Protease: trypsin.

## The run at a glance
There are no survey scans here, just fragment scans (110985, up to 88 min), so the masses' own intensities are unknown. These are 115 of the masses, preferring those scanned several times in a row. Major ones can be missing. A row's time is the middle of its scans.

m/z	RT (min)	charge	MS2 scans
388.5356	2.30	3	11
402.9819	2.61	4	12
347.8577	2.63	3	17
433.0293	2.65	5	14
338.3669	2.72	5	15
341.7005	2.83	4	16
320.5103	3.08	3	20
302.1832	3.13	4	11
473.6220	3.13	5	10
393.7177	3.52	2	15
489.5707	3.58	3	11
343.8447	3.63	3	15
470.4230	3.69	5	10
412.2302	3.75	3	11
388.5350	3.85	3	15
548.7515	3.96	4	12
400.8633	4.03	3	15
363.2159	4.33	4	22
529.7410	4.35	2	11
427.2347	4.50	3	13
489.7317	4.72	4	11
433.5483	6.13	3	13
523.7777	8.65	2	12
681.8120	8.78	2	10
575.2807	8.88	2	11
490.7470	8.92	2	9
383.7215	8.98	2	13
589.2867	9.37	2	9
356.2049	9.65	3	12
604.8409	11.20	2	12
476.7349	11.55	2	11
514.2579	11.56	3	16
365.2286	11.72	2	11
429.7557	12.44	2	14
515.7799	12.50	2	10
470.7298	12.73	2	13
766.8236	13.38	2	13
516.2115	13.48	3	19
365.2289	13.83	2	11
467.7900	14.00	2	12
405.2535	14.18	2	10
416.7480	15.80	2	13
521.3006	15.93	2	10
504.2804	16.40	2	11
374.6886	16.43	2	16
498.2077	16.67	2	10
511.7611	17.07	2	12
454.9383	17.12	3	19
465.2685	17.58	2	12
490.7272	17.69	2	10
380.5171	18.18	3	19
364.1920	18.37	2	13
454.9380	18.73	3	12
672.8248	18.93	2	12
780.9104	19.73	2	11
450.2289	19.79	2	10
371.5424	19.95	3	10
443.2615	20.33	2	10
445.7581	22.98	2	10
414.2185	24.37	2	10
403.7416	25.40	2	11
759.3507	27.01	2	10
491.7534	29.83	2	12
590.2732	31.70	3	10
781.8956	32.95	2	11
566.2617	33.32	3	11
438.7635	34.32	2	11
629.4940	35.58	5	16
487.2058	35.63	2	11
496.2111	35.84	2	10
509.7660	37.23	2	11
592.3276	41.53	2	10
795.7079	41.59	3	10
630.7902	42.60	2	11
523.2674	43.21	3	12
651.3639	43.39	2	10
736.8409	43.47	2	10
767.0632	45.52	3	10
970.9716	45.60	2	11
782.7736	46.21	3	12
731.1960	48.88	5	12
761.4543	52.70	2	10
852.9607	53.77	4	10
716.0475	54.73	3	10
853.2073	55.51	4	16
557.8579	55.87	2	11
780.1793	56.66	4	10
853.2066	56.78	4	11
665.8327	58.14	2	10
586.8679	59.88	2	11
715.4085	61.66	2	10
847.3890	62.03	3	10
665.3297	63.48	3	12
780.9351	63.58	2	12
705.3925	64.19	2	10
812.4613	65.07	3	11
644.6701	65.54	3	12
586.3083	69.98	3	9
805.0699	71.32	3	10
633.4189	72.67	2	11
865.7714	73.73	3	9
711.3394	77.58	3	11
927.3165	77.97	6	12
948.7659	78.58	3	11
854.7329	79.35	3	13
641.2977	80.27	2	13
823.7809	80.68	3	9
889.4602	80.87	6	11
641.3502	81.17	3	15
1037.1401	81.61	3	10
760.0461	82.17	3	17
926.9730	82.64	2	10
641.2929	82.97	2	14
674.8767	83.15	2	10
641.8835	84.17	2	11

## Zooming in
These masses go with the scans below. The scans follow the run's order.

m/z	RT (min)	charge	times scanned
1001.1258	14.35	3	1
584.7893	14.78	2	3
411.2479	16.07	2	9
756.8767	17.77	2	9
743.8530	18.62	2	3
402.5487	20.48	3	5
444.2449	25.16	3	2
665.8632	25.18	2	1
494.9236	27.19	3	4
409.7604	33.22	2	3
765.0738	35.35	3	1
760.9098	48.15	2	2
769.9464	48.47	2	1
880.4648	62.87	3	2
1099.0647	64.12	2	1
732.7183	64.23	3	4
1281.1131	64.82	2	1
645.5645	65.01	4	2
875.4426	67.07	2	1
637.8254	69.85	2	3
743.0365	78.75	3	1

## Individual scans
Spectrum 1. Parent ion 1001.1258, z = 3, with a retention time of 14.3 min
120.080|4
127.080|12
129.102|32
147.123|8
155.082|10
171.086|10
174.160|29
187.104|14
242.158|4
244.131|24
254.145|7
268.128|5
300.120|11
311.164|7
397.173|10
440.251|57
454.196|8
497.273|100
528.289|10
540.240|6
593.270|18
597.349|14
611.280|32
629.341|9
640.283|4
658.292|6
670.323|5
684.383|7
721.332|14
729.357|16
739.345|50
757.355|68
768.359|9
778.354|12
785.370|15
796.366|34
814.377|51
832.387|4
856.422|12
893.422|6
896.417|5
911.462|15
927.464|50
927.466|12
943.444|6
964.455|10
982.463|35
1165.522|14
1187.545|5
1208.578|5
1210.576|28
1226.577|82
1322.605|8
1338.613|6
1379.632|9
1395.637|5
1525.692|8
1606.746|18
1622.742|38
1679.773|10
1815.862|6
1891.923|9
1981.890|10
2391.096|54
Candidates, best first:
  GPP(ox)GASGAP(ox)GPQGFQGPPGEP(ox)GEP(ox)GQTGPAGAR (20%)
  GPP(ox)GASGAPGPQGFQGPP(ox)GEP(ox)GEP(ox)GQTGPAGAR (15%)
Explained peaks for the first candidate:
120.080|4 "imm(F)"
127.080|12 "n/a"
129.102|32 "n/a"
147.123|8 "n/a"
155.082|10 "b2"
171.086|10 "n/a"
174.160|29 "n/a"
187.104|14 "n/a"
242.158|4 "n/a"
244.131|24 "n/a"
254.145|7 "n/a"
268.128|5 "b3"
300.120|11 "internal GEP(ox)"
311.164|7 "n/a"
397.173|10 "internal PGEP(ox)"
440.251|57 "n/a"
454.196|8 "internal PGEP(ox)G"
497.273|100 "n/a"
528.289|10 "y6"
540.240|6 "b7"
593.270|18 "b8-H2O"
597.349|14 "n/a"
611.280|32 "b8"
629.341|9 "y7"
640.283|4 "n/a"
658.292|6 "n/a"
670.323|5 "n/a"
684.383|7 "n/a"
721.332|14 "n/a"
729.357|16 "n/a"
739.345|50 "n/a"
757.355|68 "n/a"
768.359|9 "n/a"
778.354|12 "n/a"
785.370|15 "n/a"
796.366|34 "n/a"
814.377|51 "n/a"
832.387|4 "y18(2+)"
856.422|12 "n/a"
893.422|6 "n/a"
896.417|5 "y19(2+)"
911.462|15 "n/a"
927.464|50 "y10"
927.466|12 "n/a"
943.444|6 "n/a"
964.455|10 "n/a"
982.463|35 "n/a"
1165.522|14 "n/a"
1187.545|5 "y25-NH3(2+)"
1208.578|5 "n/a"
1210.576|28 "n/a"
1226.577|82 "y13"
1322.605|8 "n/a"
1338.613|6 "b15"
1379.632|9 "n/a"
1395.637|5 "b16"
1525.692|8 "n/a"
1606.746|18 "y17"
1622.742|38 "n/a"
1679.773|10 "n/a"
1815.862|6 "n/a"
1891.923|9 "n/a"
1981.890|10 "n/a"
2391.096|54 "y25"

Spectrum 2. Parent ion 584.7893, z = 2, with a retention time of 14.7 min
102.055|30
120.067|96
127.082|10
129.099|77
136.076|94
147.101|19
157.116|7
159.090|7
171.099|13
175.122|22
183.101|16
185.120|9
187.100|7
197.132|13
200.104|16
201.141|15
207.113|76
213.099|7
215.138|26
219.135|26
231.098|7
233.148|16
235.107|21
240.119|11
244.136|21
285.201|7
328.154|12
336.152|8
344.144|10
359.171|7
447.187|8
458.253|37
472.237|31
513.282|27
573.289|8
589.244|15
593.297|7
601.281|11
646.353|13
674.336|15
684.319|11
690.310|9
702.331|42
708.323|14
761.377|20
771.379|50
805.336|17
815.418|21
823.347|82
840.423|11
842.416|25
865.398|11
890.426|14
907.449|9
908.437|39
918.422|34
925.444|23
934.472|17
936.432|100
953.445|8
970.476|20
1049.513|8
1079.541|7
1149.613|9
Candidates, best first:
  AYTEKDDLIT (99%)
Explained peaks:
102.055|30 "y1-H2O"
120.067|96 "y1"
127.082|10 "n/a"
129.099|77 "n/a"
136.076|94 "imm(Y)"
147.101|19 "n/a"
157.116|7 "n/a"
159.090|7 "n/a"
171.099|13 "n/a"
175.122|22 "n/a"
183.101|16 "n/a"
185.120|9 "n/a"
187.100|7 "n/a"
197.132|13 "n/a"
200.104|16 "n/a"
201.141|15 "n/a"
207.113|76 "a2"
213.099|7 "n/a"
215.138|26 "y2-H2O"
219.135|26 "n/a"
231.098|7 "internal TE"
233.148|16 "y2"
235.107|21 "b2"
240.119|11 "n/a"
244.136|21 "n/a"
285.201|7 "n/a"
328.154|12 "n/a"
336.152|8 "b3"
344.144|10 "internal DDL"
359.171|7 "n/a"
447.187|8 "b4-H2O"
458.253|37 "n/a"
472.237|31 "internal KDDL"
513.282|27 "n/a"
573.289|8 "n/a"
589.244|15 "n/a"
593.297|7 "b5"
601.281|11 "n/a"
646.353|13 "n/a"
674.336|15 "n/a"
684.319|11 "n/a"
690.310|9 "b6-H2O"
702.331|42 "n/a"
708.323|14 "b6"
761.377|20 "n/a"
771.379|50 "n/a"
805.336|17 "b7-H2O"
815.418|21 "y7-H2O"
823.347|82 "b7"
840.423|11 "n/a"
842.416|25 "n/a"
865.398|11 "n/a"
890.426|14 "n/a"
907.449|9 "n/a"
908.437|39 "a8"
918.422|34 "b8-H2O"
925.444|23 "n/a"
934.472|17 "y8"
936.432|100 "b8"
953.445|8 "n/a"
970.476|20 "n/a"
1049.513|8 "b9"
1079.541|7 "y9-H2O"
1149.613|9 "n/a"

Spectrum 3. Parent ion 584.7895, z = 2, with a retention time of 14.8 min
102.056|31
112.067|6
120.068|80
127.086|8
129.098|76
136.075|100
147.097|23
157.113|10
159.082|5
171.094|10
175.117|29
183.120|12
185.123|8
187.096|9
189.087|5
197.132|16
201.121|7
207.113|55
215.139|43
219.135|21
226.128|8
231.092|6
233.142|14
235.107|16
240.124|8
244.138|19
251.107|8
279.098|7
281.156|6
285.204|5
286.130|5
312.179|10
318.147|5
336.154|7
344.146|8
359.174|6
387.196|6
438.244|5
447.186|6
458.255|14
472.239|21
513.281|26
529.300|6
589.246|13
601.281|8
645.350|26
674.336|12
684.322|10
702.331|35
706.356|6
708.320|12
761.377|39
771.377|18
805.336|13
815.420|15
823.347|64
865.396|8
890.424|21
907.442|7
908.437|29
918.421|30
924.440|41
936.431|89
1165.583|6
The same precursor as scan 2 and at about the same time. Shared peaks include scan 2's b2, b3, b6, b7, b8 and y1.
Candidates, best first:
  AYTEKDDLIT (99%)
Explained peaks:
102.056|31 "y1-H2O"
112.067|6 "n/a"
120.068|80 "y1"
127.086|8 "n/a"
129.098|76 "n/a"
136.075|100 "imm(Y)"
147.097|23 "n/a"
157.113|10 "n/a"
159.082|5 "n/a"
171.094|10 "n/a"
175.117|29 "n/a"
183.120|12 "n/a"
185.123|8 "n/a"
187.096|9 "n/a"
189.087|5 "n/a"
197.132|16 "n/a"
201.121|7 "n/a"
207.113|55 "a2"
215.139|43 "y2-H2O"
219.135|21 "n/a"
226.128|8 "n/a"
231.092|6 "n/a"
233.142|14 "n/a"
235.107|16 "b2"
240.124|8 "n/a"
244.138|19 "n/a"
251.107|8 "n/a"
279.098|7 "n/a"
281.156|6 "n/a"
285.204|5 "n/a"
286.130|5 "n/a"
312.179|10 "n/a"
318.147|5 "b3-H2O"
336.154|7 "b3"
344.146|8 "internal DDL"
359.174|6 "n/a"
387.196|6 "n/a"
438.244|5 "n/a"
447.186|6 "b4-H2O"
458.255|14 "n/a"
472.239|21 "internal KDDL"
513.281|26 "n/a"
529.300|6 "n/a"
589.246|13 "n/a"
601.281|8 "n/a"
645.350|26 "n/a"
674.336|12 "n/a"
684.322|10 "n/a"
702.331|35 "n/a"
706.356|6 "n/a"
708.320|12 "b6"
761.377|39 "n/a"
771.377|18 "n/a"
805.336|13 "b7-H2O"
815.420|15 "y7-H2O"
823.347|64 "b7"
865.396|8 "n/a"
890.424|21 "n/a"
907.442|7 "n/a"
908.437|29 "a8"
918.421|30 "b8-H2O"
924.440|41 "n/a"
936.431|89 "b8"
1165.583|6 "n/a"

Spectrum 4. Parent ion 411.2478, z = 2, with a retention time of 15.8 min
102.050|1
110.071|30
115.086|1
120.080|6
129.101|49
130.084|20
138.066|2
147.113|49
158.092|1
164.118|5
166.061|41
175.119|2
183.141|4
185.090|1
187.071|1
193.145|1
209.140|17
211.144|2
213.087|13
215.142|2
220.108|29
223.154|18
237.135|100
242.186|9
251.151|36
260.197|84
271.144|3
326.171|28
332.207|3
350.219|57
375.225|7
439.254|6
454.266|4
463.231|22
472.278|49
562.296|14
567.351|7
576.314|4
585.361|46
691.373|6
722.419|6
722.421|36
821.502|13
Candidates, best first:
  VHLPDLK (99%)
Explained peaks:
102.050|1 "n/a"
110.071|30 "imm(H)"
115.086|1 "n/a"
120.080|6 "n/a"
129.101|49 "y1-H2O"
130.084|20 "y1-NH3"
138.066|2 "n/a"
147.113|49 "y1"
158.092|1 "n/a"
164.118|5 "n/a"
166.061|41 "n/a"
175.119|2 "n/a"
183.141|4 "n/a"
185.090|1 "n/a"
187.071|1 "n/a"
193.145|1 "n/a"
209.140|17 "a2"
211.144|2 "internal LP"
213.087|13 "internal PD"
215.142|2 "n/a"
220.108|29 "n/a"
223.154|18 "internal HL-CO"
237.135|100 "b2"
242.186|9 "y2-H2O"
251.151|36 "internal HL"
260.197|84 "y2"
271.144|3 "n/a"
326.171|28 "internal LPD"
332.207|3 "b3-H2O"
350.219|57 "b3"
375.225|7 "y3"
439.254|6 "internal LPDL"
454.266|4 "y4-H2O"
463.231|22 "internal HLPD"
472.278|49 "y4"
562.296|14 "b5"
567.351|7 "y5-H2O"
576.314|4 "n/a"
585.361|46 "y5"
691.373|6 "n/a"
722.419|6 "y6"
722.421|36 "n/a"
821.502|13 "n/a"

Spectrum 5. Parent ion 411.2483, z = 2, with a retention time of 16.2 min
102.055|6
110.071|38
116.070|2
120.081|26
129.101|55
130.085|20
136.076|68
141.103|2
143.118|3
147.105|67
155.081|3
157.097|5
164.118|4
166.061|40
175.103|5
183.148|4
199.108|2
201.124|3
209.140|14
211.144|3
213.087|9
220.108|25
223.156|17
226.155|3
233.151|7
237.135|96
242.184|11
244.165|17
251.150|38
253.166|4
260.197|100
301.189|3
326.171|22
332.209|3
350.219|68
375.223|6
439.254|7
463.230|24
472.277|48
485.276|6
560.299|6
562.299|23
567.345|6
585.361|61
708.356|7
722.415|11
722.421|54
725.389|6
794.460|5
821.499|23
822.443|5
The same precursor as scan 4 and at about the same time. Shared peaks include scan 4's b2, b3, b5, y2, y3, y4, y5 and y6.
Candidates, best first:
  VHLPDLK (99%)
Explained peaks:
102.055|6 "n/a"
110.071|38 "imm(H)"
116.070|2 "n/a"
120.081|26 "n/a"
129.101|55 "y1-H2O"
130.085|20 "y1-NH3"
136.076|68 "n/a"
141.103|2 "n/a"
143.118|3 "n/a"
147.105|67 "n/a"
155.081|3 "n/a"
157.097|5 "n/a"
164.118|4 "n/a"
166.061|40 "n/a"
175.103|5 "n/a"
183.148|4 "internal LP-CO"
199.108|2 "n/a"
201.124|3 "n/a"
209.140|14 "a2"
211.144|3 "internal LP"
213.087|9 "internal PD"
220.108|25 "n/a"
223.156|17 "internal HL-CO"
226.155|3 "n/a"
233.151|7 "n/a"
237.135|96 "b2"
242.184|11 "y2-H2O"
244.165|17 "n/a"
251.150|38 "internal HL"
253.166|4 "n/a"
260.197|100 "y2"
301.189|3 "n/a"
326.171|22 "internal LPD"
332.209|3 "b3-H2O"
350.219|68 "b3"
375.223|6 "y3"
439.254|7 "internal LPDL"
463.230|24 "internal HLPD"
472.277|48 "y4"
485.276|6 "n/a"
560.299|6 "n/a"
562.299|23 "b5"
567.345|6 "y5-H2O"
585.361|61 "y5"
708.356|7 "n/a"
722.415|11 "n/a"
722.421|54 "y6"
725.389|6 "n/a"
794.460|5 "n/a"
821.499|23 "n/a"
822.443|5 "n/a"

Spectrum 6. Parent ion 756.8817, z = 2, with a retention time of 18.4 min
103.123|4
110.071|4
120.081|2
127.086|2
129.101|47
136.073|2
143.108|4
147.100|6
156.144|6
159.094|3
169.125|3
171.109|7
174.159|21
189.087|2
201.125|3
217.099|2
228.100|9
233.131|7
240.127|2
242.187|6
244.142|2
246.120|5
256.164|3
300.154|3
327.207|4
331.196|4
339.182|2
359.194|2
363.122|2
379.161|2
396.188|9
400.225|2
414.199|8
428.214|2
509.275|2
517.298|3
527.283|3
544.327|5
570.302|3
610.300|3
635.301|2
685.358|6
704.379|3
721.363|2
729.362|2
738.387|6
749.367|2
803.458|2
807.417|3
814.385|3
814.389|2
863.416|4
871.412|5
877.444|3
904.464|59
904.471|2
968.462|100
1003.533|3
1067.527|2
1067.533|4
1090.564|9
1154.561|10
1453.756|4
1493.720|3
Candidates, best first:
  STGISVPGPM(ox)GPSGPR (35%)
Explained peaks:
103.123|4 "n/a"
110.071|4 "n/a"
120.081|2 "n/a"
127.086|2 "n/a"
129.101|47 "n/a"
136.073|2 "n/a"
143.108|4 "n/a"
147.100|6 "n/a"
156.144|6 "n/a"
159.094|3 "n/a"
169.125|3 "n/a"
171.109|7 "n/a"
174.159|21 "n/a"
189.087|2 "b2"
201.125|3 "n/a"
217.099|2 "n/a"
228.100|9 "b3-H2O"
233.131|7 "n/a"
240.127|2 "n/a"
242.187|6 "n/a"
244.142|2 "n/a"
246.120|5 "n/a"
256.164|3 "n/a"
300.154|3 "n/a"
327.207|4 "n/a"
331.196|4 "a4"
339.182|2 "n/a"
359.194|2 "b4"
363.122|2 "n/a"
379.161|2 "n/a"
396.188|9 "n/a"
400.225|2 "n/a"
414.199|8 "n/a"
428.214|2 "b5-H2O"
509.275|2 "n/a"
517.298|3 "n/a"
527.283|3 "b6-H2O"
544.327|5 "n/a"
570.302|3 "y6"
610.300|3 "n/a"
635.301|2 "n/a"
685.358|6 "n/a"
704.379|3 "n/a"
721.363|2 "n/a"
729.362|2 "n/a"
738.387|6 "n/a"
749.367|2 "n/a"
803.458|2 "n/a"
807.417|3 "y9-CH4SO"
814.385|3 "n/a"
814.389|2 "y8"
863.416|4 "n/a"
871.412|5 "y9"
877.444|3 "n/a"
904.464|59 "y10-CH4SO"
904.471|2 "n/a"
968.462|100 "y10"
1003.533|3 "y11-CH4SO"
1067.527|2 "n/a"
1067.533|4 "y11"
1090.564|9 "y12-CH4SO"
1154.561|10 "y12"
1453.756|4 "n/a"
1493.720|3 "n/a"

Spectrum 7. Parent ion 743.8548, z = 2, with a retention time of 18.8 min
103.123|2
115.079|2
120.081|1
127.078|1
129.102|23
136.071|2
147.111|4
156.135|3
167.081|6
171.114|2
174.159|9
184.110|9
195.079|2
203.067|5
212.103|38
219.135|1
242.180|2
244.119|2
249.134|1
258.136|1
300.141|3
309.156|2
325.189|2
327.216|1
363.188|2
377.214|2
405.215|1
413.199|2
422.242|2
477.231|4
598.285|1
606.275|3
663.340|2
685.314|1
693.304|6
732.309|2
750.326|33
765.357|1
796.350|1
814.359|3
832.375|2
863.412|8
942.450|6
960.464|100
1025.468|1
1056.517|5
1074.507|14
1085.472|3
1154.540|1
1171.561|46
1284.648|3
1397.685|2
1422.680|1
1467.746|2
Candidates, best first: unidentified

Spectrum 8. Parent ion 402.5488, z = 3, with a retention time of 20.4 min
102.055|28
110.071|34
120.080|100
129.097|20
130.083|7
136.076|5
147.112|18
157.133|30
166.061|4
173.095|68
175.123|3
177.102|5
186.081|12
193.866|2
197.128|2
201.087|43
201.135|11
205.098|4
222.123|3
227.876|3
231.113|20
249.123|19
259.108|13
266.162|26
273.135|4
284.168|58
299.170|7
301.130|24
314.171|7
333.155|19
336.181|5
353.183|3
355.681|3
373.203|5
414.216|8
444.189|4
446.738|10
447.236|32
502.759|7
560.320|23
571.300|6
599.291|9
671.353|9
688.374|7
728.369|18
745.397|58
Candidates, best first:
  IAEFGQLYHK (99%)
Explained peaks:
102.055|28 "imm(E)"
110.071|34 "imm(H)"
120.080|100 "imm(F)"
129.097|20 "n/a"
130.083|7 "n/a"
136.076|5 "imm(Y)"
147.112|18 "y1"
157.133|30 "a2"
166.061|4 "n/a"
173.095|68 "n/a"
175.123|3 "n/a"
177.102|5 "internal FG-CO"
186.081|12 "n/a"
193.866|2 "n/a"
197.128|2 "n/a"
201.087|43 "internal AE"
201.135|11 "n/a"
205.098|4 "internal FG"
222.123|3 "n/a"
227.876|3 "n/a"
231.113|20 "n/a"
249.123|19 "n/a"
259.108|13 "n/a"
266.162|26 "y2-H2O"
273.135|4 "internal YH-CO"
284.168|58 "y2"
299.170|7 "internal GQL"
301.130|24 "internal YH"
314.171|7 "b3"
333.155|19 "internal FGQ"
336.181|5 "y5-NH3(2+)"
353.183|3 "n/a"
355.681|3 "n/a"
373.203|5 "y6(2+)"
414.216|8 "internal LYH"
444.189|4 "n/a"
446.738|10 "y7(2+)"
447.236|32 "y3"
502.759|7 "n/a"
560.320|23 "y4"
571.300|6 "n/a"
599.291|9 "n/a"
671.353|9 "y5-NH3"
688.374|7 "y5"
728.369|18 "y6-NH3"
745.397|58 "y6"

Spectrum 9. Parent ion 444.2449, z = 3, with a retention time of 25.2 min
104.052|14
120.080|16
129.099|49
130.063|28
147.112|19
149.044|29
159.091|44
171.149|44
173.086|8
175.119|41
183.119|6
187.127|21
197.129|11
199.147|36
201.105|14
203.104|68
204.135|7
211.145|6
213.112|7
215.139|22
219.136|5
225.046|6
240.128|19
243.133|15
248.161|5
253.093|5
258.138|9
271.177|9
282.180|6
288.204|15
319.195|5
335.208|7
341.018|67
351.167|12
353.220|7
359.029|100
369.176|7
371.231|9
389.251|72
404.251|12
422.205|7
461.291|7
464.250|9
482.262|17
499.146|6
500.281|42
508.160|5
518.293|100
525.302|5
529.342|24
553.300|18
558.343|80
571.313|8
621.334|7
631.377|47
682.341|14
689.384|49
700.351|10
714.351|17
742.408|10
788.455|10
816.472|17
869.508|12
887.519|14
Candidates, best first:
  EKLEAELETIR (99%)
Explained peaks:
104.052|14 "n/a"
120.080|16 "n/a"
129.099|49 "n/a"
130.063|28 "n/a"
147.112|19 "n/a"
149.044|29 "n/a"
159.091|44 "n/a"
171.149|44 "n/a"
173.086|8 "n/a"
175.119|41 "y1"
183.119|6 "n/a"
187.127|21 "n/a"
197.129|11 "n/a"
199.147|36 "n/a"
201.105|14 "n/a"
203.104|68 "n/a"
204.135|7 "n/a"
211.145|6 "n/a"
213.112|7 "n/a"
215.139|22 "n/a"
219.136|5 "n/a"
225.046|6 "n/a"
240.128|19 "n/a"
243.133|15 "n/a"
248.161|5 "n/a"
253.093|5 "n/a"
258.138|9 "n/a"
271.177|9 "y2-NH3"
282.180|6 "n/a"
288.204|15 "y2"
319.195|5 "n/a"
335.208|7 "n/a"
341.018|67 "n/a"
351.167|12 "n/a"
353.220|7 "b3-H2O"
359.029|100 "n/a"
369.176|7 "n/a"
371.231|9 "b3"
389.251|72 "y3"
404.251|12 "n/a"
422.205|7 "n/a"
461.291|7 "n/a"
464.250|9 "n/a"
482.262|17 "b4-H2O"
499.146|6 "n/a"
500.281|42 "y4-H2O"
508.160|5 "n/a"
518.293|100 "y4"
525.302|5 "n/a"
529.342|24 "n/a"
553.300|18 "b5-H2O"
558.343|80 "n/a"
571.313|8 "b5"
621.334|7 "n/a"
631.377|47 "y5"
682.341|14 "b6-H2O"
689.384|49 "n/a"
700.351|10 "b6"
714.351|17 "n/a"
742.408|10 "y6-H2O"
788.455|10 "n/a"
816.472|17 "n/a"
869.508|12 "n/a"
887.519|14 "n/a"

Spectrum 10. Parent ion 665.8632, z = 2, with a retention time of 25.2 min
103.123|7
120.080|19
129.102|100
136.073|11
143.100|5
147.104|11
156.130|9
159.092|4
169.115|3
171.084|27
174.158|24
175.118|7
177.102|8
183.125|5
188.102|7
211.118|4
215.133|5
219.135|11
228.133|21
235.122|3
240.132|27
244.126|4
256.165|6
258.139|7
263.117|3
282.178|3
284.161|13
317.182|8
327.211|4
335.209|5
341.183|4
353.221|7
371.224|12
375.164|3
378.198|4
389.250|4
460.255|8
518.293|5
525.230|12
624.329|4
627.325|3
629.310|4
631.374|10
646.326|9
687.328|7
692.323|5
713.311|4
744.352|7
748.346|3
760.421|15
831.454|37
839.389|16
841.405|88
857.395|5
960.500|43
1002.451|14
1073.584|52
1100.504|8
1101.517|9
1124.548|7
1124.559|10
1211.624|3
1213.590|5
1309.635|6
Same neutral mass as scan 9, at another charge and at about the same time. The peaks in common include scan 9's b3, y1, y3, y4 and y5.
Candidates, best first:
  EKLEAELETIR (99%)
Explained peaks:
103.123|7 "n/a"
120.080|19 "n/a"
129.102|100 "n/a"
136.073|11 "n/a"
143.100|5 "n/a"
147.104|11 "n/a"
156.130|9 "n/a"
159.092|4 "n/a"
169.115|3 "n/a"
171.084|27 "n/a"
174.158|24 "n/a"
175.118|7 "y1"
177.102|8 "n/a"
183.125|5 "n/a"
188.102|7 "n/a"
211.118|4 "n/a"
215.133|5 "n/a"
219.135|11 "n/a"
228.133|21 "n/a"
235.122|3 "n/a"
240.132|27 "b2-H2O"
244.126|4 "n/a"
256.165|6 "n/a"
258.139|7 "n/a"
263.117|3 "n/a"
282.178|3 "n/a"
284.161|13 "n/a"
317.182|8 "n/a"
327.211|4 "n/a"
335.209|5 "n/a"
341.183|4 "n/a"
353.221|7 "b3-H2O"
371.224|12 "b3"
375.164|3 "n/a"
378.198|4 "n/a"
389.250|4 "y3"
460.255|8 "n/a"
518.293|5 "y4"
525.230|12 "n/a"
624.329|4 "n/a"
627.325|3 "n/a"
629.310|4 "n/a"
631.374|10 "y5"
646.326|9 "n/a"
687.328|7 "n/a"
692.323|5 "n/a"
713.311|4 "n/a"
744.352|7 "n/a"
748.346|3 "n/a"
760.421|15 "y6"
831.454|37 "y7"
839.389|16 "n/a"
841.405|88 "n/a"
857.395|5 "n/a"
960.500|43 "y8"
1002.451|14 "n/a"
1073.584|52 "y9"
1100.504|8 "n/a"
1101.517|9 "n/a"
1124.548|7 "n/a"
1124.559|10 "n/a"
1211.624|3 "n/a"
1213.590|5 "n/a"
1309.635|6 "n/a"

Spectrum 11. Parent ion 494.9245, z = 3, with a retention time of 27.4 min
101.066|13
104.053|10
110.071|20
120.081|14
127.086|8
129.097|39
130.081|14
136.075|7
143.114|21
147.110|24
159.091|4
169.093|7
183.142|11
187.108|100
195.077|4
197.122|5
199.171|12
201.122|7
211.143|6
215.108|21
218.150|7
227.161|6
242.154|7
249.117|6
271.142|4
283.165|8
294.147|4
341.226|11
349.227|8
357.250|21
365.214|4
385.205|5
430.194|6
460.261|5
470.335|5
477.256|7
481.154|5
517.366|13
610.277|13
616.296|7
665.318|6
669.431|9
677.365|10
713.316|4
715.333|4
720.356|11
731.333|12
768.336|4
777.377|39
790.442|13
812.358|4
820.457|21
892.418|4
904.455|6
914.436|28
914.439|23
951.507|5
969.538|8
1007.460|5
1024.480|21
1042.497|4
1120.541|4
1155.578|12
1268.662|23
Candidates, best first:
  DVLLQHGPEEFAK (99%)
Explained peaks:
101.066|13 "y2-NH3(2+)"
104.053|10 "n/a"
110.071|20 "imm(H)"
120.081|14 "imm(F)"
127.086|8 "n/a"
129.097|39 "n/a"
130.081|14 "n/a"
136.075|7 "n/a"
143.114|21 "n/a"
147.110|24 "n/a"
159.091|4 "n/a"
169.093|7 "n/a"
183.142|11 "n/a"
187.108|100 "a2"
195.077|4 "n/a"
197.122|5 "n/a"
199.171|12 "n/a"
201.122|7 "y2-NH3"
211.143|6 "n/a"
215.108|21 "n/a"
218.150|7 "y2"
227.161|6 "n/a"
242.154|7 "n/a"
249.117|6 "n/a"
271.142|4 "n/a"
283.165|8 "n/a"
294.147|4 "n/a"
341.226|11 "n/a"
349.227|8 "n/a"
357.250|21 "n/a"
365.214|4 "y3"
385.205|5 "n/a"
430.194|6 "n/a"
460.261|5 "n/a"
470.335|5 "n/a"
477.256|7 "n/a"
481.154|5 "n/a"
517.366|13 "n/a"
610.277|13 "n/a"
616.296|7 "n/a"
665.318|6 "n/a"
669.431|9 "n/a"
677.365|10 "n/a"
713.316|4 "n/a"
715.333|4 "n/a"
720.356|11 "y6"
731.333|12 "n/a"
768.336|4 "n/a"
777.377|39 "y7"
790.442|13 "n/a"
812.358|4 "n/a"
820.457|21 "n/a"
892.418|4 "n/a"
904.455|6 "n/a"
914.436|28 "y8"
914.439|23 "n/a"
951.507|5 "n/a"
969.538|8 "n/a"
1007.460|5 "n/a"
1024.480|21 "y9-H2O"
1042.497|4 "y9"
1120.541|4 "n/a"
1155.578|12 "y10"
1268.662|23 "y11"

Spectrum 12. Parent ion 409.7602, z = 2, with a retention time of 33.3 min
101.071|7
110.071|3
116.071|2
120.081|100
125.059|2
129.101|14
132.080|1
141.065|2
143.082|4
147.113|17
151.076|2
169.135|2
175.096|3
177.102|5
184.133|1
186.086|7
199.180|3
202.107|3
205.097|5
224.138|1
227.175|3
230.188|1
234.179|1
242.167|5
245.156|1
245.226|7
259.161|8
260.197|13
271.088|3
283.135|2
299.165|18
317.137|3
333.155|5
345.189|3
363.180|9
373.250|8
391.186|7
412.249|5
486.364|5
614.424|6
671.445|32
Candidates, best first:
  FGQLILK (95%)
Explained peaks:
101.071|7 "imm(Q)"
110.071|3 "n/a"
116.071|2 "n/a"
120.081|100 "imm(F)"
125.059|2 "n/a"
129.101|14 "y1-H2O"
132.080|1 "n/a"
141.065|2 "n/a"
143.082|4 "n/a"
147.113|17 "y1"
151.076|2 "n/a"
169.135|2 "n/a"
175.096|3 "n/a"
177.102|5 "a2"
184.133|1 "n/a"
186.086|7 "internal GQ"
199.180|3 "internal LI-CO"
202.107|3 "n/a"
205.097|5 "b2"
224.138|1 "n/a"
227.175|3 "internal LI"
230.188|1 "n/a"
234.179|1 "n/a"
242.167|5 "n/a"
245.156|1 "n/a"
245.226|7 "n/a"
259.161|8 "n/a"
260.197|13 "y2"
271.088|3 "n/a"
283.135|2 "n/a"
299.165|18 "n/a"
317.137|3 "n/a"
333.155|5 "b3"
345.189|3 "n/a"
363.180|9 "n/a"
373.250|8 "n/a"
391.186|7 "n/a"
412.249|5 "n/a"
486.364|5 "y4"
614.424|6 "y5"
671.445|32 "y6"

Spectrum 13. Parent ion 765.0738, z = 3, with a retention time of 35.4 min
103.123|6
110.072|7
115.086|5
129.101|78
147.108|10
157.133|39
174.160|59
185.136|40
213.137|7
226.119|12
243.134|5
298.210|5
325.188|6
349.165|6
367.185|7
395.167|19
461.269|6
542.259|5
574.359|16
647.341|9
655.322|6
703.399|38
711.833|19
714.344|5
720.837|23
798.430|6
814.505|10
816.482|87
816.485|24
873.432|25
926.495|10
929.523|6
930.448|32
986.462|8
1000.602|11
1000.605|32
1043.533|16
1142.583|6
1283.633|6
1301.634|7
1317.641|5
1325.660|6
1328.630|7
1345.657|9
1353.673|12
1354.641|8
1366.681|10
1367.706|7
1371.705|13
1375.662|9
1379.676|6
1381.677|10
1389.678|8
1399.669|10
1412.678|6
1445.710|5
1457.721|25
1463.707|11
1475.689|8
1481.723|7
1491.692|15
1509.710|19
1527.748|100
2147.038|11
Candidates, best first:
  LVSDLAAQQPQVLGPEGTVNEK (90%)
Explained peaks:
103.123|6 "n/a"
110.072|7 "n/a"
115.086|5 "n/a"
129.101|78 "y1-H2O"
147.108|10 "n/a"
157.133|39 "n/a"
174.160|59 "n/a"
185.136|40 "n/a"
213.137|7 "n/a"
226.119|12 "n/a"
243.134|5 "n/a"
298.210|5 "n/a"
325.188|6 "n/a"
349.165|6 "n/a"
367.185|7 "n/a"
395.167|19 "n/a"
461.269|6 "n/a"
542.259|5 "n/a"
574.359|16 "n/a"
647.341|9 "y6"
655.322|6 "n/a"
703.399|38 "n/a"
711.833|19 "n/a"
714.344|5 "n/a"
720.837|23 "n/a"
798.430|6 "b8"
814.505|10 "n/a"
816.482|87 "n/a"
816.485|24 "n/a"
873.432|25 "y8"
926.495|10 "b9"
929.523|6 "n/a"
930.448|32 "y9"
986.462|8 "n/a"
1000.602|11 "n/a"
1000.605|32 "n/a"
1043.533|16 "y10"
1142.583|6 "y11"
1283.633|6 "n/a"
1301.634|7 "n/a"
1317.641|5 "n/a"
1325.660|6 "n/a"
1328.630|7 "n/a"
1345.657|9 "n/a"
1353.673|12 "n/a"
1354.641|8 "n/a"
1366.681|10 "n/a"
1367.706|7 "y13"
1371.705|13 "n/a"
1375.662|9 "n/a"
1379.676|6 "n/a"
1381.677|10 "n/a"
1389.678|8 "n/a"
1399.669|10 "n/a"
1412.678|6 "n/a"
1445.710|5 "n/a"
1457.721|25 "n/a"
1463.707|11 "n/a"
1475.689|8 "n/a"
1481.723|7 "n/a"
1491.692|15 "n/a"
1509.710|19 "n/a"
1527.748|100 "n/a"
2147.038|11 "n/a"

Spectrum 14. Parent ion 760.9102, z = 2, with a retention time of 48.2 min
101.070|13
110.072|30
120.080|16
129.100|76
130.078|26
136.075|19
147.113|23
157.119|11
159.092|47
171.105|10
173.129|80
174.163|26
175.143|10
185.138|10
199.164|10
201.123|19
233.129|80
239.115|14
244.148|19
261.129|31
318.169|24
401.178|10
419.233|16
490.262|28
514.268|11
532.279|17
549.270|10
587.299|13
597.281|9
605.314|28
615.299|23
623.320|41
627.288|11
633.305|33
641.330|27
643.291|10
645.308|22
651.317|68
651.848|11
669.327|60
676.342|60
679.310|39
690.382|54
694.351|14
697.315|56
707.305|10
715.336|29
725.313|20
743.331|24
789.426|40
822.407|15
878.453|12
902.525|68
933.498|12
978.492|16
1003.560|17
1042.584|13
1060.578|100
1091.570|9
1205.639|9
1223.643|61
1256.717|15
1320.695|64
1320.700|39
Candidates, best first:
  TVPYGTLIWATGNK (99%)
Explained peaks:
101.070|13 "n/a"
110.072|30 "n/a"
120.080|16 "n/a"
129.100|76 "n/a"
130.078|26 "n/a"
136.075|19 "imm(Y)"
147.113|23 "y1"
157.119|11 "n/a"
159.092|47 "imm(W)"
171.105|10 "n/a"
173.129|80 "a2"
174.163|26 "n/a"
175.143|10 "n/a"
185.138|10 "n/a"
199.164|10 "n/a"
201.123|19 "b2"
233.129|80 "n/a"
239.115|14 "n/a"
244.148|19 "n/a"
261.129|31 "n/a"
318.169|24 "n/a"
401.178|10 "n/a"
419.233|16 "n/a"
490.262|28 "y5"
514.268|11 "n/a"
532.279|17 "internal PYGTL"
549.270|10 "n/a"
587.299|13 "n/a"
597.281|9 "n/a"
605.314|28 "n/a"
615.299|23 "n/a"
623.320|41 "n/a"
627.288|11 "n/a"
633.305|33 "n/a"
641.330|27 "n/a"
643.291|10 "n/a"
645.308|22 "n/a"
651.317|68 "n/a"
651.848|11 "y12-H2O(2+)"
669.327|60 "n/a"
676.342|60 "y6"
679.310|39 "n/a"
690.382|54 "n/a"
694.351|14 "n/a"
697.315|56 "n/a"
707.305|10 "n/a"
715.336|29 "n/a"
725.313|20 "n/a"
743.331|24 "n/a"
789.426|40 "y7"
822.407|15 "n/a"
878.453|12 "n/a"
902.525|68 "n/a"
933.498|12 "n/a"
978.492|16 "n/a"
1003.560|17 "y9"
1042.584|13 "n/a"
1060.578|100 "y10"
1091.570|9 "n/a"
1205.639|9 "y11-H2O"
1223.643|61 "y11"
1256.717|15 "n/a"
1320.695|64 "y12"
1320.700|39 "n/a"

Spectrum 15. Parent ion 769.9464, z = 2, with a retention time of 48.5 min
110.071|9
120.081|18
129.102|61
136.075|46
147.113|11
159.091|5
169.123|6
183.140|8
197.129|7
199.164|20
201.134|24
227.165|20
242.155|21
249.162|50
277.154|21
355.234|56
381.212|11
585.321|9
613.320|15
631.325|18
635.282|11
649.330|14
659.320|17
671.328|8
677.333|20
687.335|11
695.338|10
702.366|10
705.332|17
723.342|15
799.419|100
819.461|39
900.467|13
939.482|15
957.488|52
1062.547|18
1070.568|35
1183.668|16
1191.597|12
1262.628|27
Candidates, best first:
  ILQILGTPPEDTLK at M+1 (99%)
Explained peaks:
110.071|9 "n/a"
120.081|18 "n/a"
129.102|61 "y1-H2O"
136.075|46 "n/a"
147.113|11 "y1"
159.091|5 "n/a"
169.123|6 "n/a"
183.140|8 "n/a"
197.129|7 "n/a"
199.164|20 "n/a"
201.134|24 "n/a"
227.165|20 "n/a"
242.155|21 "n/a"
249.162|50 "n/a"
277.154|21 "n/a"
355.234|56 "b3"
381.212|11 "n/a"
585.321|9 "n/a"
613.320|15 "n/a"
631.325|18 "n/a"
635.282|11 "n/a"
649.330|14 "n/a"
659.320|17 "n/a"
671.328|8 "n/a"
677.333|20 "n/a"
687.335|11 "n/a"
695.338|10 "n/a"
702.366|10 "y6"
705.332|17 "n/a"
723.342|15 "n/a"
799.419|100 "y7"
819.461|39 "n/a"
900.467|13 "y8"
939.482|15 "y9-H2O"
957.488|52 "y9"
1062.547|18 "n/a"
1070.568|35 "y10"
1183.668|16 "n/a"
1191.597|12 "n/a"
1262.628|27 "n/a"

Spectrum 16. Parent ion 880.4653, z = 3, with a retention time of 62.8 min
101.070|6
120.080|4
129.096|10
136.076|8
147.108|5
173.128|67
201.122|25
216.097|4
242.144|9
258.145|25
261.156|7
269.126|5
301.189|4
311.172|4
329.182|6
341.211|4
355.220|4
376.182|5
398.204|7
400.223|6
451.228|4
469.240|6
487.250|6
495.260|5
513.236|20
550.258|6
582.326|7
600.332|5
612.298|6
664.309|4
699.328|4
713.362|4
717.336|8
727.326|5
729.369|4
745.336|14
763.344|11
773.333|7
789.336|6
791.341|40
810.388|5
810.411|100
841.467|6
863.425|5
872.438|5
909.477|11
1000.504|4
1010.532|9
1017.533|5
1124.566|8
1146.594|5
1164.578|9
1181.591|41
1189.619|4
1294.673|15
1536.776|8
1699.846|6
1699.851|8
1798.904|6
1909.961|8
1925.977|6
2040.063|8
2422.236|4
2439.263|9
Candidates, best first:
  SLGASALLQVYNQIGNTVPTVHDNK (99%)
Explained peaks:
101.070|6 "imm(Q)"
120.080|4 "n/a"
129.096|10 "n/a"
136.076|8 "imm(Y)"
147.108|5 "n/a"
173.128|67 "a2"
201.122|25 "b2"
216.097|4 "internal NT"
242.144|9 "n/a"
258.145|25 "b3"
261.156|7 "y2"
269.126|5 "n/a"
301.189|4 "a4"
311.172|4 "b4-H2O"
329.182|6 "b4"
341.211|4 "n/a"
355.220|4 "n/a"
376.182|5 "y3"
398.204|7 "b5-H2O"
400.223|6 "n/a"
451.228|4 "n/a"
469.240|6 "b6-H2O"
487.250|6 "b6"
495.260|5 "n/a"
513.236|20 "y4"
550.258|6 "internal PTVHD"
582.326|7 "b7-H2O"
600.332|5 "b7"
612.298|6 "n/a"
664.309|4 "internal PTVHDN"
699.328|4 "n/a"
713.362|4 "y6"
717.336|8 "n/a"
727.326|5 "n/a"
729.369|4 "n/a"
745.336|14 "n/a"
763.344|11 "n/a"
773.333|7 "n/a"
789.336|6 "n/a"
791.341|40 "n/a"
810.388|5 "n/a"
810.411|100 "y7"
841.467|6 "n/a"
863.425|5 "n/a"
872.438|5 "n/a"
909.477|11 "y8"
1000.504|4 "n/a"
1010.532|9 "y9"
1017.533|5 "n/a"
1124.566|8 "y10"
1146.594|5 "n/a"
1164.578|9 "n/a"
1181.591|41 "y11"
1189.619|4 "n/a"
1294.673|15 "y12"
1536.776|8 "y14"
1699.846|6 "y15"
1699.851|8 "n/a"
1798.904|6 "y16"
1909.961|8 "n/a"
1925.977|6 "n/a"
2040.063|8 "y18"
2422.236|4 "y23-NH3"
2439.263|9 "y23"

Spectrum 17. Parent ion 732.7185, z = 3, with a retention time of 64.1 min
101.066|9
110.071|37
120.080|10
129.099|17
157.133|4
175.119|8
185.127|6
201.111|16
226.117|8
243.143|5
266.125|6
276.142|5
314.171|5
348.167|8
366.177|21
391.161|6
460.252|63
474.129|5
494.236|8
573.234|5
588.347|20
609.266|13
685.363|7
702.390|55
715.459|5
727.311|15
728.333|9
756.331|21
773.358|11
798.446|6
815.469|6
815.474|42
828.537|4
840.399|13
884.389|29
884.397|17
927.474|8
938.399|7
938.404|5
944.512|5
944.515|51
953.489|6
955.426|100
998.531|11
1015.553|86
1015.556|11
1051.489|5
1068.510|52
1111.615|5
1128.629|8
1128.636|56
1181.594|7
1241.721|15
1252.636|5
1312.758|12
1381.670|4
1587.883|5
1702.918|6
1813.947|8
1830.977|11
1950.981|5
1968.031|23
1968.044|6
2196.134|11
Candidates, best first:
  DIHQDFQALLAELNKPSTR (99%)
Explained peaks:
101.066|9 "n/a"
110.071|37 "imm(H)"
120.080|10 "imm(F)"
129.099|17 "n/a"
157.133|4 "internal AL-CO"
175.119|8 "y1"
185.127|6 "internal AL"
201.111|16 "n/a"
226.117|8 "n/a"
243.143|5 "internal NK"
266.125|6 "internal HQ"
276.142|5 "n/a"
314.171|5 "internal LAE"
348.167|8 "b3-H2O"
366.177|21 "b3"
391.161|6 "internal QDF"
460.252|63 "y4"
474.129|5 "n/a"
494.236|8 "b4"
573.234|5 "n/a"
588.347|20 "y5"
609.266|13 "b5"
685.363|7 "y6-NH3"
702.390|55 "y6"
715.459|5 "n/a"
727.311|15 "n/a"
728.333|9 "a6"
756.331|21 "b6"
773.358|11 "n/a"
798.446|6 "y7-NH3"
815.469|6 "n/a"
815.474|42 "y7"
828.537|4 "n/a"
840.399|13 "n/a"
884.389|29 "b7"
884.397|17 "n/a"
927.474|8 "n/a"
938.399|7 "b8-NH3"
938.404|5 "n/a"
944.512|5 "n/a"
944.515|51 "y8"
953.489|6 "n/a"
955.426|100 "b8"
998.531|11 "y9-NH3"
1015.553|86 "y9"
1015.556|11 "n/a"
1051.489|5 "b9-NH3"
1068.510|52 "b9"
1111.615|5 "y10-NH3"
1128.629|8 "n/a"
1128.636|56 "y10"
1181.594|7 "b10"
1241.721|15 "y11"
1252.636|5 "b11"
1312.758|12 "y12"
1381.670|4 "b12"
1587.883|5 "y14"
1702.918|6 "y15"
1813.947|8 "y16-NH3"
1830.977|11 "y16"
1950.981|5 "n/a"
1968.031|23 "y17"
1968.044|6 "n/a"
2196.134|11 "precursor"

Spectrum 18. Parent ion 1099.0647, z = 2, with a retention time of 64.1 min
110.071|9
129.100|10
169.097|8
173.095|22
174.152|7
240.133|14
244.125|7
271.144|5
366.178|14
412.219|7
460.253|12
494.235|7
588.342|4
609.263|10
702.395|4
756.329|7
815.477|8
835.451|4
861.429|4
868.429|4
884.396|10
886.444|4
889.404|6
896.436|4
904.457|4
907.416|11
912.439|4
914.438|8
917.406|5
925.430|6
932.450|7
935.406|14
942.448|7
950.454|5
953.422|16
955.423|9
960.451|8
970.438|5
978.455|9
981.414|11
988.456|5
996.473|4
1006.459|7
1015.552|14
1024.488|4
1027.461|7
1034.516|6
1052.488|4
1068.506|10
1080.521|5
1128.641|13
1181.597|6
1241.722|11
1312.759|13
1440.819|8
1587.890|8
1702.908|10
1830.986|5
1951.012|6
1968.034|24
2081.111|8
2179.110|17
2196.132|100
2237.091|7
Candidates, best first:
  DIHQDFQALLAELNKPSTR at M+1 (90%)
Explained peaks:
110.071|9 "imm(H)"
129.100|10 "n/a"
169.097|8 "n/a"
173.095|22 "n/a"
174.152|7 "n/a"
240.133|14 "n/a"
244.125|7 "n/a"
271.144|5 "n/a"
366.178|14 "b3"
412.219|7 "n/a"
460.253|12 "y4"
494.235|7 "b4"
588.342|4 "y5"
609.263|10 "b5"
702.395|4 "y6"
756.329|7 "b6"
815.477|8 "y7"
835.451|4 "n/a"
861.429|4 "n/a"
868.429|4 "n/a"
884.396|10 "b7"
886.444|4 "n/a"
889.404|6 "n/a"
896.436|4 "n/a"
904.457|4 "n/a"
907.416|11 "n/a"
912.439|4 "n/a"
914.438|8 "n/a"
917.406|5 "n/a"
925.430|6 "n/a"
932.450|7 "n/a"
935.406|14 "n/a"
942.448|7 "n/a"
950.454|5 "n/a"
953.422|16 "n/a"
955.423|9 "b8"
960.451|8 "n/a"
970.438|5 "n/a"
978.455|9 "n/a"
981.414|11 "n/a"
988.456|5 "n/a"
996.473|4 "n/a"
1006.459|7 "n/a"
1015.552|14 "y9"
1024.488|4 "n/a"
1027.461|7 "n/a"
1034.516|6 "n/a"
1052.488|4 "n/a"
1068.506|10 "b9"
1080.521|5 "n/a"
1128.641|13 "y10"
1181.597|6 "b10"
1241.722|11 "y11"
1312.759|13 "y12"
1440.819|8 "y13"
1587.890|8 "y14"
1702.908|10 "y15"
1830.986|5 "y16"
1951.012|6 "y17-NH3"
1968.034|24 "y17"
2081.111|8 "y18"
2179.110|17 "n/a"
2196.132|100 "precursor"
2237.091|7 "n/a"

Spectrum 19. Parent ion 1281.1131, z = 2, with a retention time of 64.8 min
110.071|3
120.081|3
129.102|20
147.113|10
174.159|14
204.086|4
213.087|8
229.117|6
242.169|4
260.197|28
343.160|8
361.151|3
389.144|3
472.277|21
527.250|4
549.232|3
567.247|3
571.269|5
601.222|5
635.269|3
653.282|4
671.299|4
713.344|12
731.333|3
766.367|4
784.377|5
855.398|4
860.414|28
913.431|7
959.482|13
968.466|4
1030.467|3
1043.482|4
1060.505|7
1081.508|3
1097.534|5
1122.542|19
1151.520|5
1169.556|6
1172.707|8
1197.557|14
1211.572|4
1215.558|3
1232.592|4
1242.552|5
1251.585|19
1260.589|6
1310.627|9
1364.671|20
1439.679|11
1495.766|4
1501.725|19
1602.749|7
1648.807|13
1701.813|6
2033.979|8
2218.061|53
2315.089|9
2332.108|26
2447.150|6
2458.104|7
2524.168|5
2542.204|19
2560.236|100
Candidates, best first:
  LDNPSGSLEFHLEYVFN(-nh3)GSPDIK (70%)
Explained peaks:
110.071|3 "imm(H)"
120.081|3 "imm(F)"
129.102|20 "y1-H2O"
147.113|10 "y1"
174.159|14 "n/a"
204.086|4 "n/a"
213.087|8 "internal PD"
229.117|6 "b2"
242.169|4 "n/a"
260.197|28 "y2"
343.160|8 "b3"
361.151|3 "n/a"
389.144|3 "internal FN(-nh3)GS"
472.277|21 "y4"
527.250|4 "b5"
549.232|3 "n/a"
567.247|3 "b6-NH3"
571.269|5 "internal PSGSLE"
601.222|5 "n/a"
635.269|3 "n/a"
653.282|4 "b7-H2O"
671.299|4 "b7"
713.344|12 "y7"
731.333|3 "n/a"
766.367|4 "b8-H2O"
784.377|5 "b8"
855.398|4 "n/a"
860.414|28 "y8"
913.431|7 "b9"
959.482|13 "y9"
968.466|4 "n/a"
1030.467|3 "n/a"
1043.482|4 "b10-NH3"
1060.505|7 "b10"
1081.508|3 "n/a"
1097.534|5 "n/a"
1122.542|19 "y10"
1151.520|5 "b21(2+)"
1169.556|6 "a11"
1172.707|8 "n/a"
1197.557|14 "b11"
1211.572|4 "n/a"
1215.558|3 "y22-H2O(2+)"
1232.592|4 "n/a"
1242.552|5 "n/a"
1251.585|19 "y11"
1260.589|6 "n/a"
1310.627|9 "b12"
1364.671|20 "y12"
1439.679|11 "b13"
1495.766|4 "n/a"
1501.725|19 "y13"
1602.749|7 "b14"
1648.807|13 "y14"
1701.813|6 "b15"
2033.979|8 "n/a"
2218.061|53 "n/a"
2315.089|9 "y21-H2O"
2332.108|26 "n/a"
2447.150|6 "n/a"
2458.104|7 "n/a"
2524.168|5 "n/a"
2542.204|19 "n/a"
2560.236|100 "n/a"

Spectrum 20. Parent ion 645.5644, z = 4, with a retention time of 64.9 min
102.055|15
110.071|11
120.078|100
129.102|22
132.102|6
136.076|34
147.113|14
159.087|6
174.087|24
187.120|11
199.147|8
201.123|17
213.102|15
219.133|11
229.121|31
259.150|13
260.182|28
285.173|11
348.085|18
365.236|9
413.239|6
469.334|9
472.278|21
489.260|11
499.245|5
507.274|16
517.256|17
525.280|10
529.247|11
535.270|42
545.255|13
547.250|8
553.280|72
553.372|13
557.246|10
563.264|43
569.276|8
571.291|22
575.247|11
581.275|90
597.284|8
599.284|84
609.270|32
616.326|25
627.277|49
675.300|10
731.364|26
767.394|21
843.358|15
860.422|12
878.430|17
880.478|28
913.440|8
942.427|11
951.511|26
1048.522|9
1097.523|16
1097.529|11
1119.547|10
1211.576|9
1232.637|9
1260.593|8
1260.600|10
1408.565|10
Candidates, best first:
  LDNPSGSLEFHLEYVFN(deam)GSPDIK (90%)
Explained peaks:
102.055|15 "imm(E)"
110.071|11 "imm(H)"
120.078|100 "imm(F)"
129.102|22 "y1-H2O"
132.102|6 "n/a"
136.076|34 "imm(Y)"
147.113|14 "y1"
159.087|6 "n/a"
174.087|24 "n/a"
187.120|11 "n/a"
199.147|8 "n/a"
201.123|17 "a2"
213.102|15 "n/a"
219.133|11 "n/a"
229.121|31 "b2"
259.150|13 "n/a"
260.182|28 "n/a"
285.173|11 "n/a"
348.085|18 "n/a"
365.236|9 "n/a"
413.239|6 "n/a"
469.334|9 "n/a"
472.278|21 "y4"
489.260|11 "y9(2+)"
499.245|5 "n/a"
507.274|16 "n/a"
517.256|17 "n/a"
525.280|10 "n/a"
529.247|11 "n/a"
535.270|42 "n/a"
545.255|13 "n/a"
547.250|8 "n/a"
553.280|72 "n/a"
553.372|13 "n/a"
557.246|10 "n/a"
563.264|43 "n/a"
569.276|8 "n/a"
571.291|22 "n/a"
575.247|11 "n/a"
581.275|90 "n/a"
597.284|8 "n/a"
599.284|84 "b11(2+)"
609.270|32 "n/a"
616.326|25 "y6"
627.277|49 "n/a"
675.300|10 "n/a"
731.364|26 "y7"
767.394|21 "n/a"
843.358|15 "n/a"
860.422|12 "y8-H2O"
878.430|17 "y8"
880.478|28 "n/a"
913.440|8 "b9"
942.427|11 "n/a"
951.511|26 "n/a"
1048.522|9 "n/a"
1097.523|16 "n/a"
1097.529|11 "n/a"
1119.547|10 "n/a"
1211.576|9 "n/a"
1232.637|9 "n/a"
1260.593|8 "n/a"
1260.600|10 "n/a"
1408.565|10 "n/a"

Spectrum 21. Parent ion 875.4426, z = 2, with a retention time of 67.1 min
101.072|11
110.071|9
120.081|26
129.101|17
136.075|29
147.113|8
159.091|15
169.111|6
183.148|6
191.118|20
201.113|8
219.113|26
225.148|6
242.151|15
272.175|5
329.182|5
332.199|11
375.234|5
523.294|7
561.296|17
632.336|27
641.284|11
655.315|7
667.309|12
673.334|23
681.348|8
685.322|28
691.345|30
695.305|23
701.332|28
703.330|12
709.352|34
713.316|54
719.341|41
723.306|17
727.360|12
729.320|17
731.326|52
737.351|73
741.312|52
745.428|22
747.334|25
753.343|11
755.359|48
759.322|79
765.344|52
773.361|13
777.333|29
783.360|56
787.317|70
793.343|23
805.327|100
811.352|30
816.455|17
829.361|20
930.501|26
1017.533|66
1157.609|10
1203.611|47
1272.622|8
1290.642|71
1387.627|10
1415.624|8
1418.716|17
Candidates, best first:
  AFLQSWSNALAGELSR (90%)
Explained peaks:
101.072|11 "imm(Q)"
110.071|9 "n/a"
120.081|26 "imm(F)"
129.101|17 "n/a"
136.075|29 "n/a"
147.113|8 "n/a"
159.091|15 "imm(W)"
169.111|6 "n/a"
183.148|6 "n/a"
191.118|20 "a2"
201.113|8 "n/a"
219.113|26 "b2"
225.148|6 "n/a"
242.151|15 "internal LAG"
272.175|5 "n/a"
329.182|5 "internal LQS"
332.199|11 "b3"
375.234|5 "y3"
523.294|7 "n/a"
561.296|17 "y5"
632.336|27 "y6"
641.284|11 "n/a"
655.315|7 "n/a"
667.309|12 "n/a"
673.334|23 "n/a"
681.348|8 "n/a"
685.322|28 "n/a"
691.345|30 "n/a"
695.305|23 "n/a"
701.332|28 "n/a"
703.330|12 "n/a"
709.352|34 "n/a"
713.316|54 "n/a"
719.341|41 "n/a"
723.306|17 "n/a"
727.360|12 "n/a"
729.320|17 "n/a"
731.326|52 "n/a"
737.351|73 "n/a"
741.312|52 "n/a"
745.428|22 "y7"
747.334|25 "n/a"
753.343|11 "n/a"
755.359|48 "n/a"
759.322|79 "n/a"
765.344|52 "n/a"
773.361|13 "n/a"
777.333|29 "n/a"
783.360|56 "n/a"
787.317|70 "n/a"
793.343|23 "n/a"
805.327|100 "n/a"
811.352|30 "n/a"
816.455|17 "y8"
829.361|20 "n/a"
930.501|26 "y9"
1017.533|66 "y10"
1157.609|10 "n/a"
1203.611|47 "y11"
1272.622|8 "y12-H2O"
1290.642|71 "y12"
1387.627|10 "n/a"
1415.624|8 "n/a"
1418.716|17 "y13"

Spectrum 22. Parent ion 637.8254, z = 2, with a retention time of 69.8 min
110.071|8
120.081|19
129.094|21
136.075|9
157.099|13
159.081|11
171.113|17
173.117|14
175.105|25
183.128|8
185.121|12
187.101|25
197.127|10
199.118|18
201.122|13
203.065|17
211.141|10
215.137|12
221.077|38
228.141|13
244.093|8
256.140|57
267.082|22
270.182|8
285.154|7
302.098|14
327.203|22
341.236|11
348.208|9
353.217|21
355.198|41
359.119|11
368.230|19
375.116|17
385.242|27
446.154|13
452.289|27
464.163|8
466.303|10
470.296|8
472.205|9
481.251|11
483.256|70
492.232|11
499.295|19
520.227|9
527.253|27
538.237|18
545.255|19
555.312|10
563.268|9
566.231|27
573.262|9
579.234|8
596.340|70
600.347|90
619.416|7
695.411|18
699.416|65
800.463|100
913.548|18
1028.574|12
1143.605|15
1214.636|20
Candidates, best first: no confident match

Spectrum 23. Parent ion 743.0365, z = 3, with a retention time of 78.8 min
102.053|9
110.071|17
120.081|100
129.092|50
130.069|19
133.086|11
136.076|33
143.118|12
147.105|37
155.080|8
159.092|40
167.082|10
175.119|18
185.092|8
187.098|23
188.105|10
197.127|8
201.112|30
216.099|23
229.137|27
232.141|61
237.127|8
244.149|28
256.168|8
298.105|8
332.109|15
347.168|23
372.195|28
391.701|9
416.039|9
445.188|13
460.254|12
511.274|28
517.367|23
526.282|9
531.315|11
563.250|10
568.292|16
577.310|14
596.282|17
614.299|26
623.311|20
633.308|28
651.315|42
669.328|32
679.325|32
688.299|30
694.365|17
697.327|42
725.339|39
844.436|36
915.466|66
Candidates, best first:
  NTN(deam)GSQFFITTVATPWLDGR at M+1 (55%)
  NTNGSQFFITTVATPWLDGR at M+2 (25%)
Explained peaks for the first candidate:
102.053|9 "n/a"
110.071|17 "n/a"
120.081|100 "imm(F)"
129.092|50 "n/a"
130.069|19 "n/a"
133.086|11 "n/a"
136.076|33 "n/a"
143.118|12 "n/a"
147.105|37 "n/a"
155.080|8 "n/a"
159.092|40 "imm(W)"
167.082|10 "n/a"
175.119|18 "y1"
185.092|8 "n/a"
187.098|23 "n/a"
188.105|10 "a2"
197.127|8 "n/a"
201.112|30 "n/a"
216.099|23 "b2"
229.137|27 "n/a"
232.141|61 "y2"
237.127|8 "n/a"
244.149|28 "n/a"
256.168|8 "n/a"
298.105|8 "n/a"
332.109|15 "n/a"
347.168|23 "y3"
372.195|28 "y6(2+)"
391.701|9 "n/a"
416.039|9 "n/a"
445.188|13 "n/a"
460.254|12 "y4"
511.274|28 "n/a"
517.367|23 "n/a"
526.282|9 "n/a"
531.315|11 "n/a"
563.250|10 "n/a"
568.292|16 "n/a"
577.310|14 "n/a"
596.282|17 "n/a"
614.299|26 "n/a"
623.311|20 "n/a"
633.308|28 "n/a"
651.315|42 "n/a"
669.328|32 "n/a"
679.325|32 "n/a"
688.299|30 "n/a"
694.365|17 "n/a"
697.327|42 "n/a"
725.339|39 "n/a"
844.436|36 "y7"
915.466|66 "y8"

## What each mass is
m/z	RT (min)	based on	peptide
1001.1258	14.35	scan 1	GPP(ox)GASGAP(ox)GPQGFQGPPGEP(ox)GEP(ox)GQTGPAGAR (only a guess)
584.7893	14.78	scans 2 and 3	AYTEKDDLIT
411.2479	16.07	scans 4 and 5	VHLPDLK
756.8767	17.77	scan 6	STGISVPGPM(ox)GPSGPR (only a guess)
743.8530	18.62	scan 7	no label
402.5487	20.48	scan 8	IAEFGQLYHK
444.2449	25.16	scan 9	EKLEAELETIR
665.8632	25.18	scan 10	EKLEAELETIR
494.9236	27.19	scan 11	DVLLQHGPEEFAK
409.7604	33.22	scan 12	FGQLILK
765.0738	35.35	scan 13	LVSDLAAQQPQVLGPEGTVNEK
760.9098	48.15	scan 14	TVPYGTLIWATGNK
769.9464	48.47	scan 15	ILQILGTPPEDTLK at M+1
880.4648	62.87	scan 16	SLGASALLQVYNQIGNTVPTVHDNK
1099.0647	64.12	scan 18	DIHQDFQALLAELNKPSTR at M+1
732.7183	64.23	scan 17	DIHQDFQALLAELNKPSTR
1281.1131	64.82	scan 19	LDNPSGSLEFHLEYVFN(-nh3)GSPDIK (uncertain)
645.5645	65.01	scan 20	LDNPSGSLEFHLEYVFN(deam)GSPDIK
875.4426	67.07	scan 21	AFLQSWSNALAGELSR
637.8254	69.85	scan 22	no label
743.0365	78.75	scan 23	NTN(deam)GSQFFITTVATPWLDGR at M+1 (uncertain)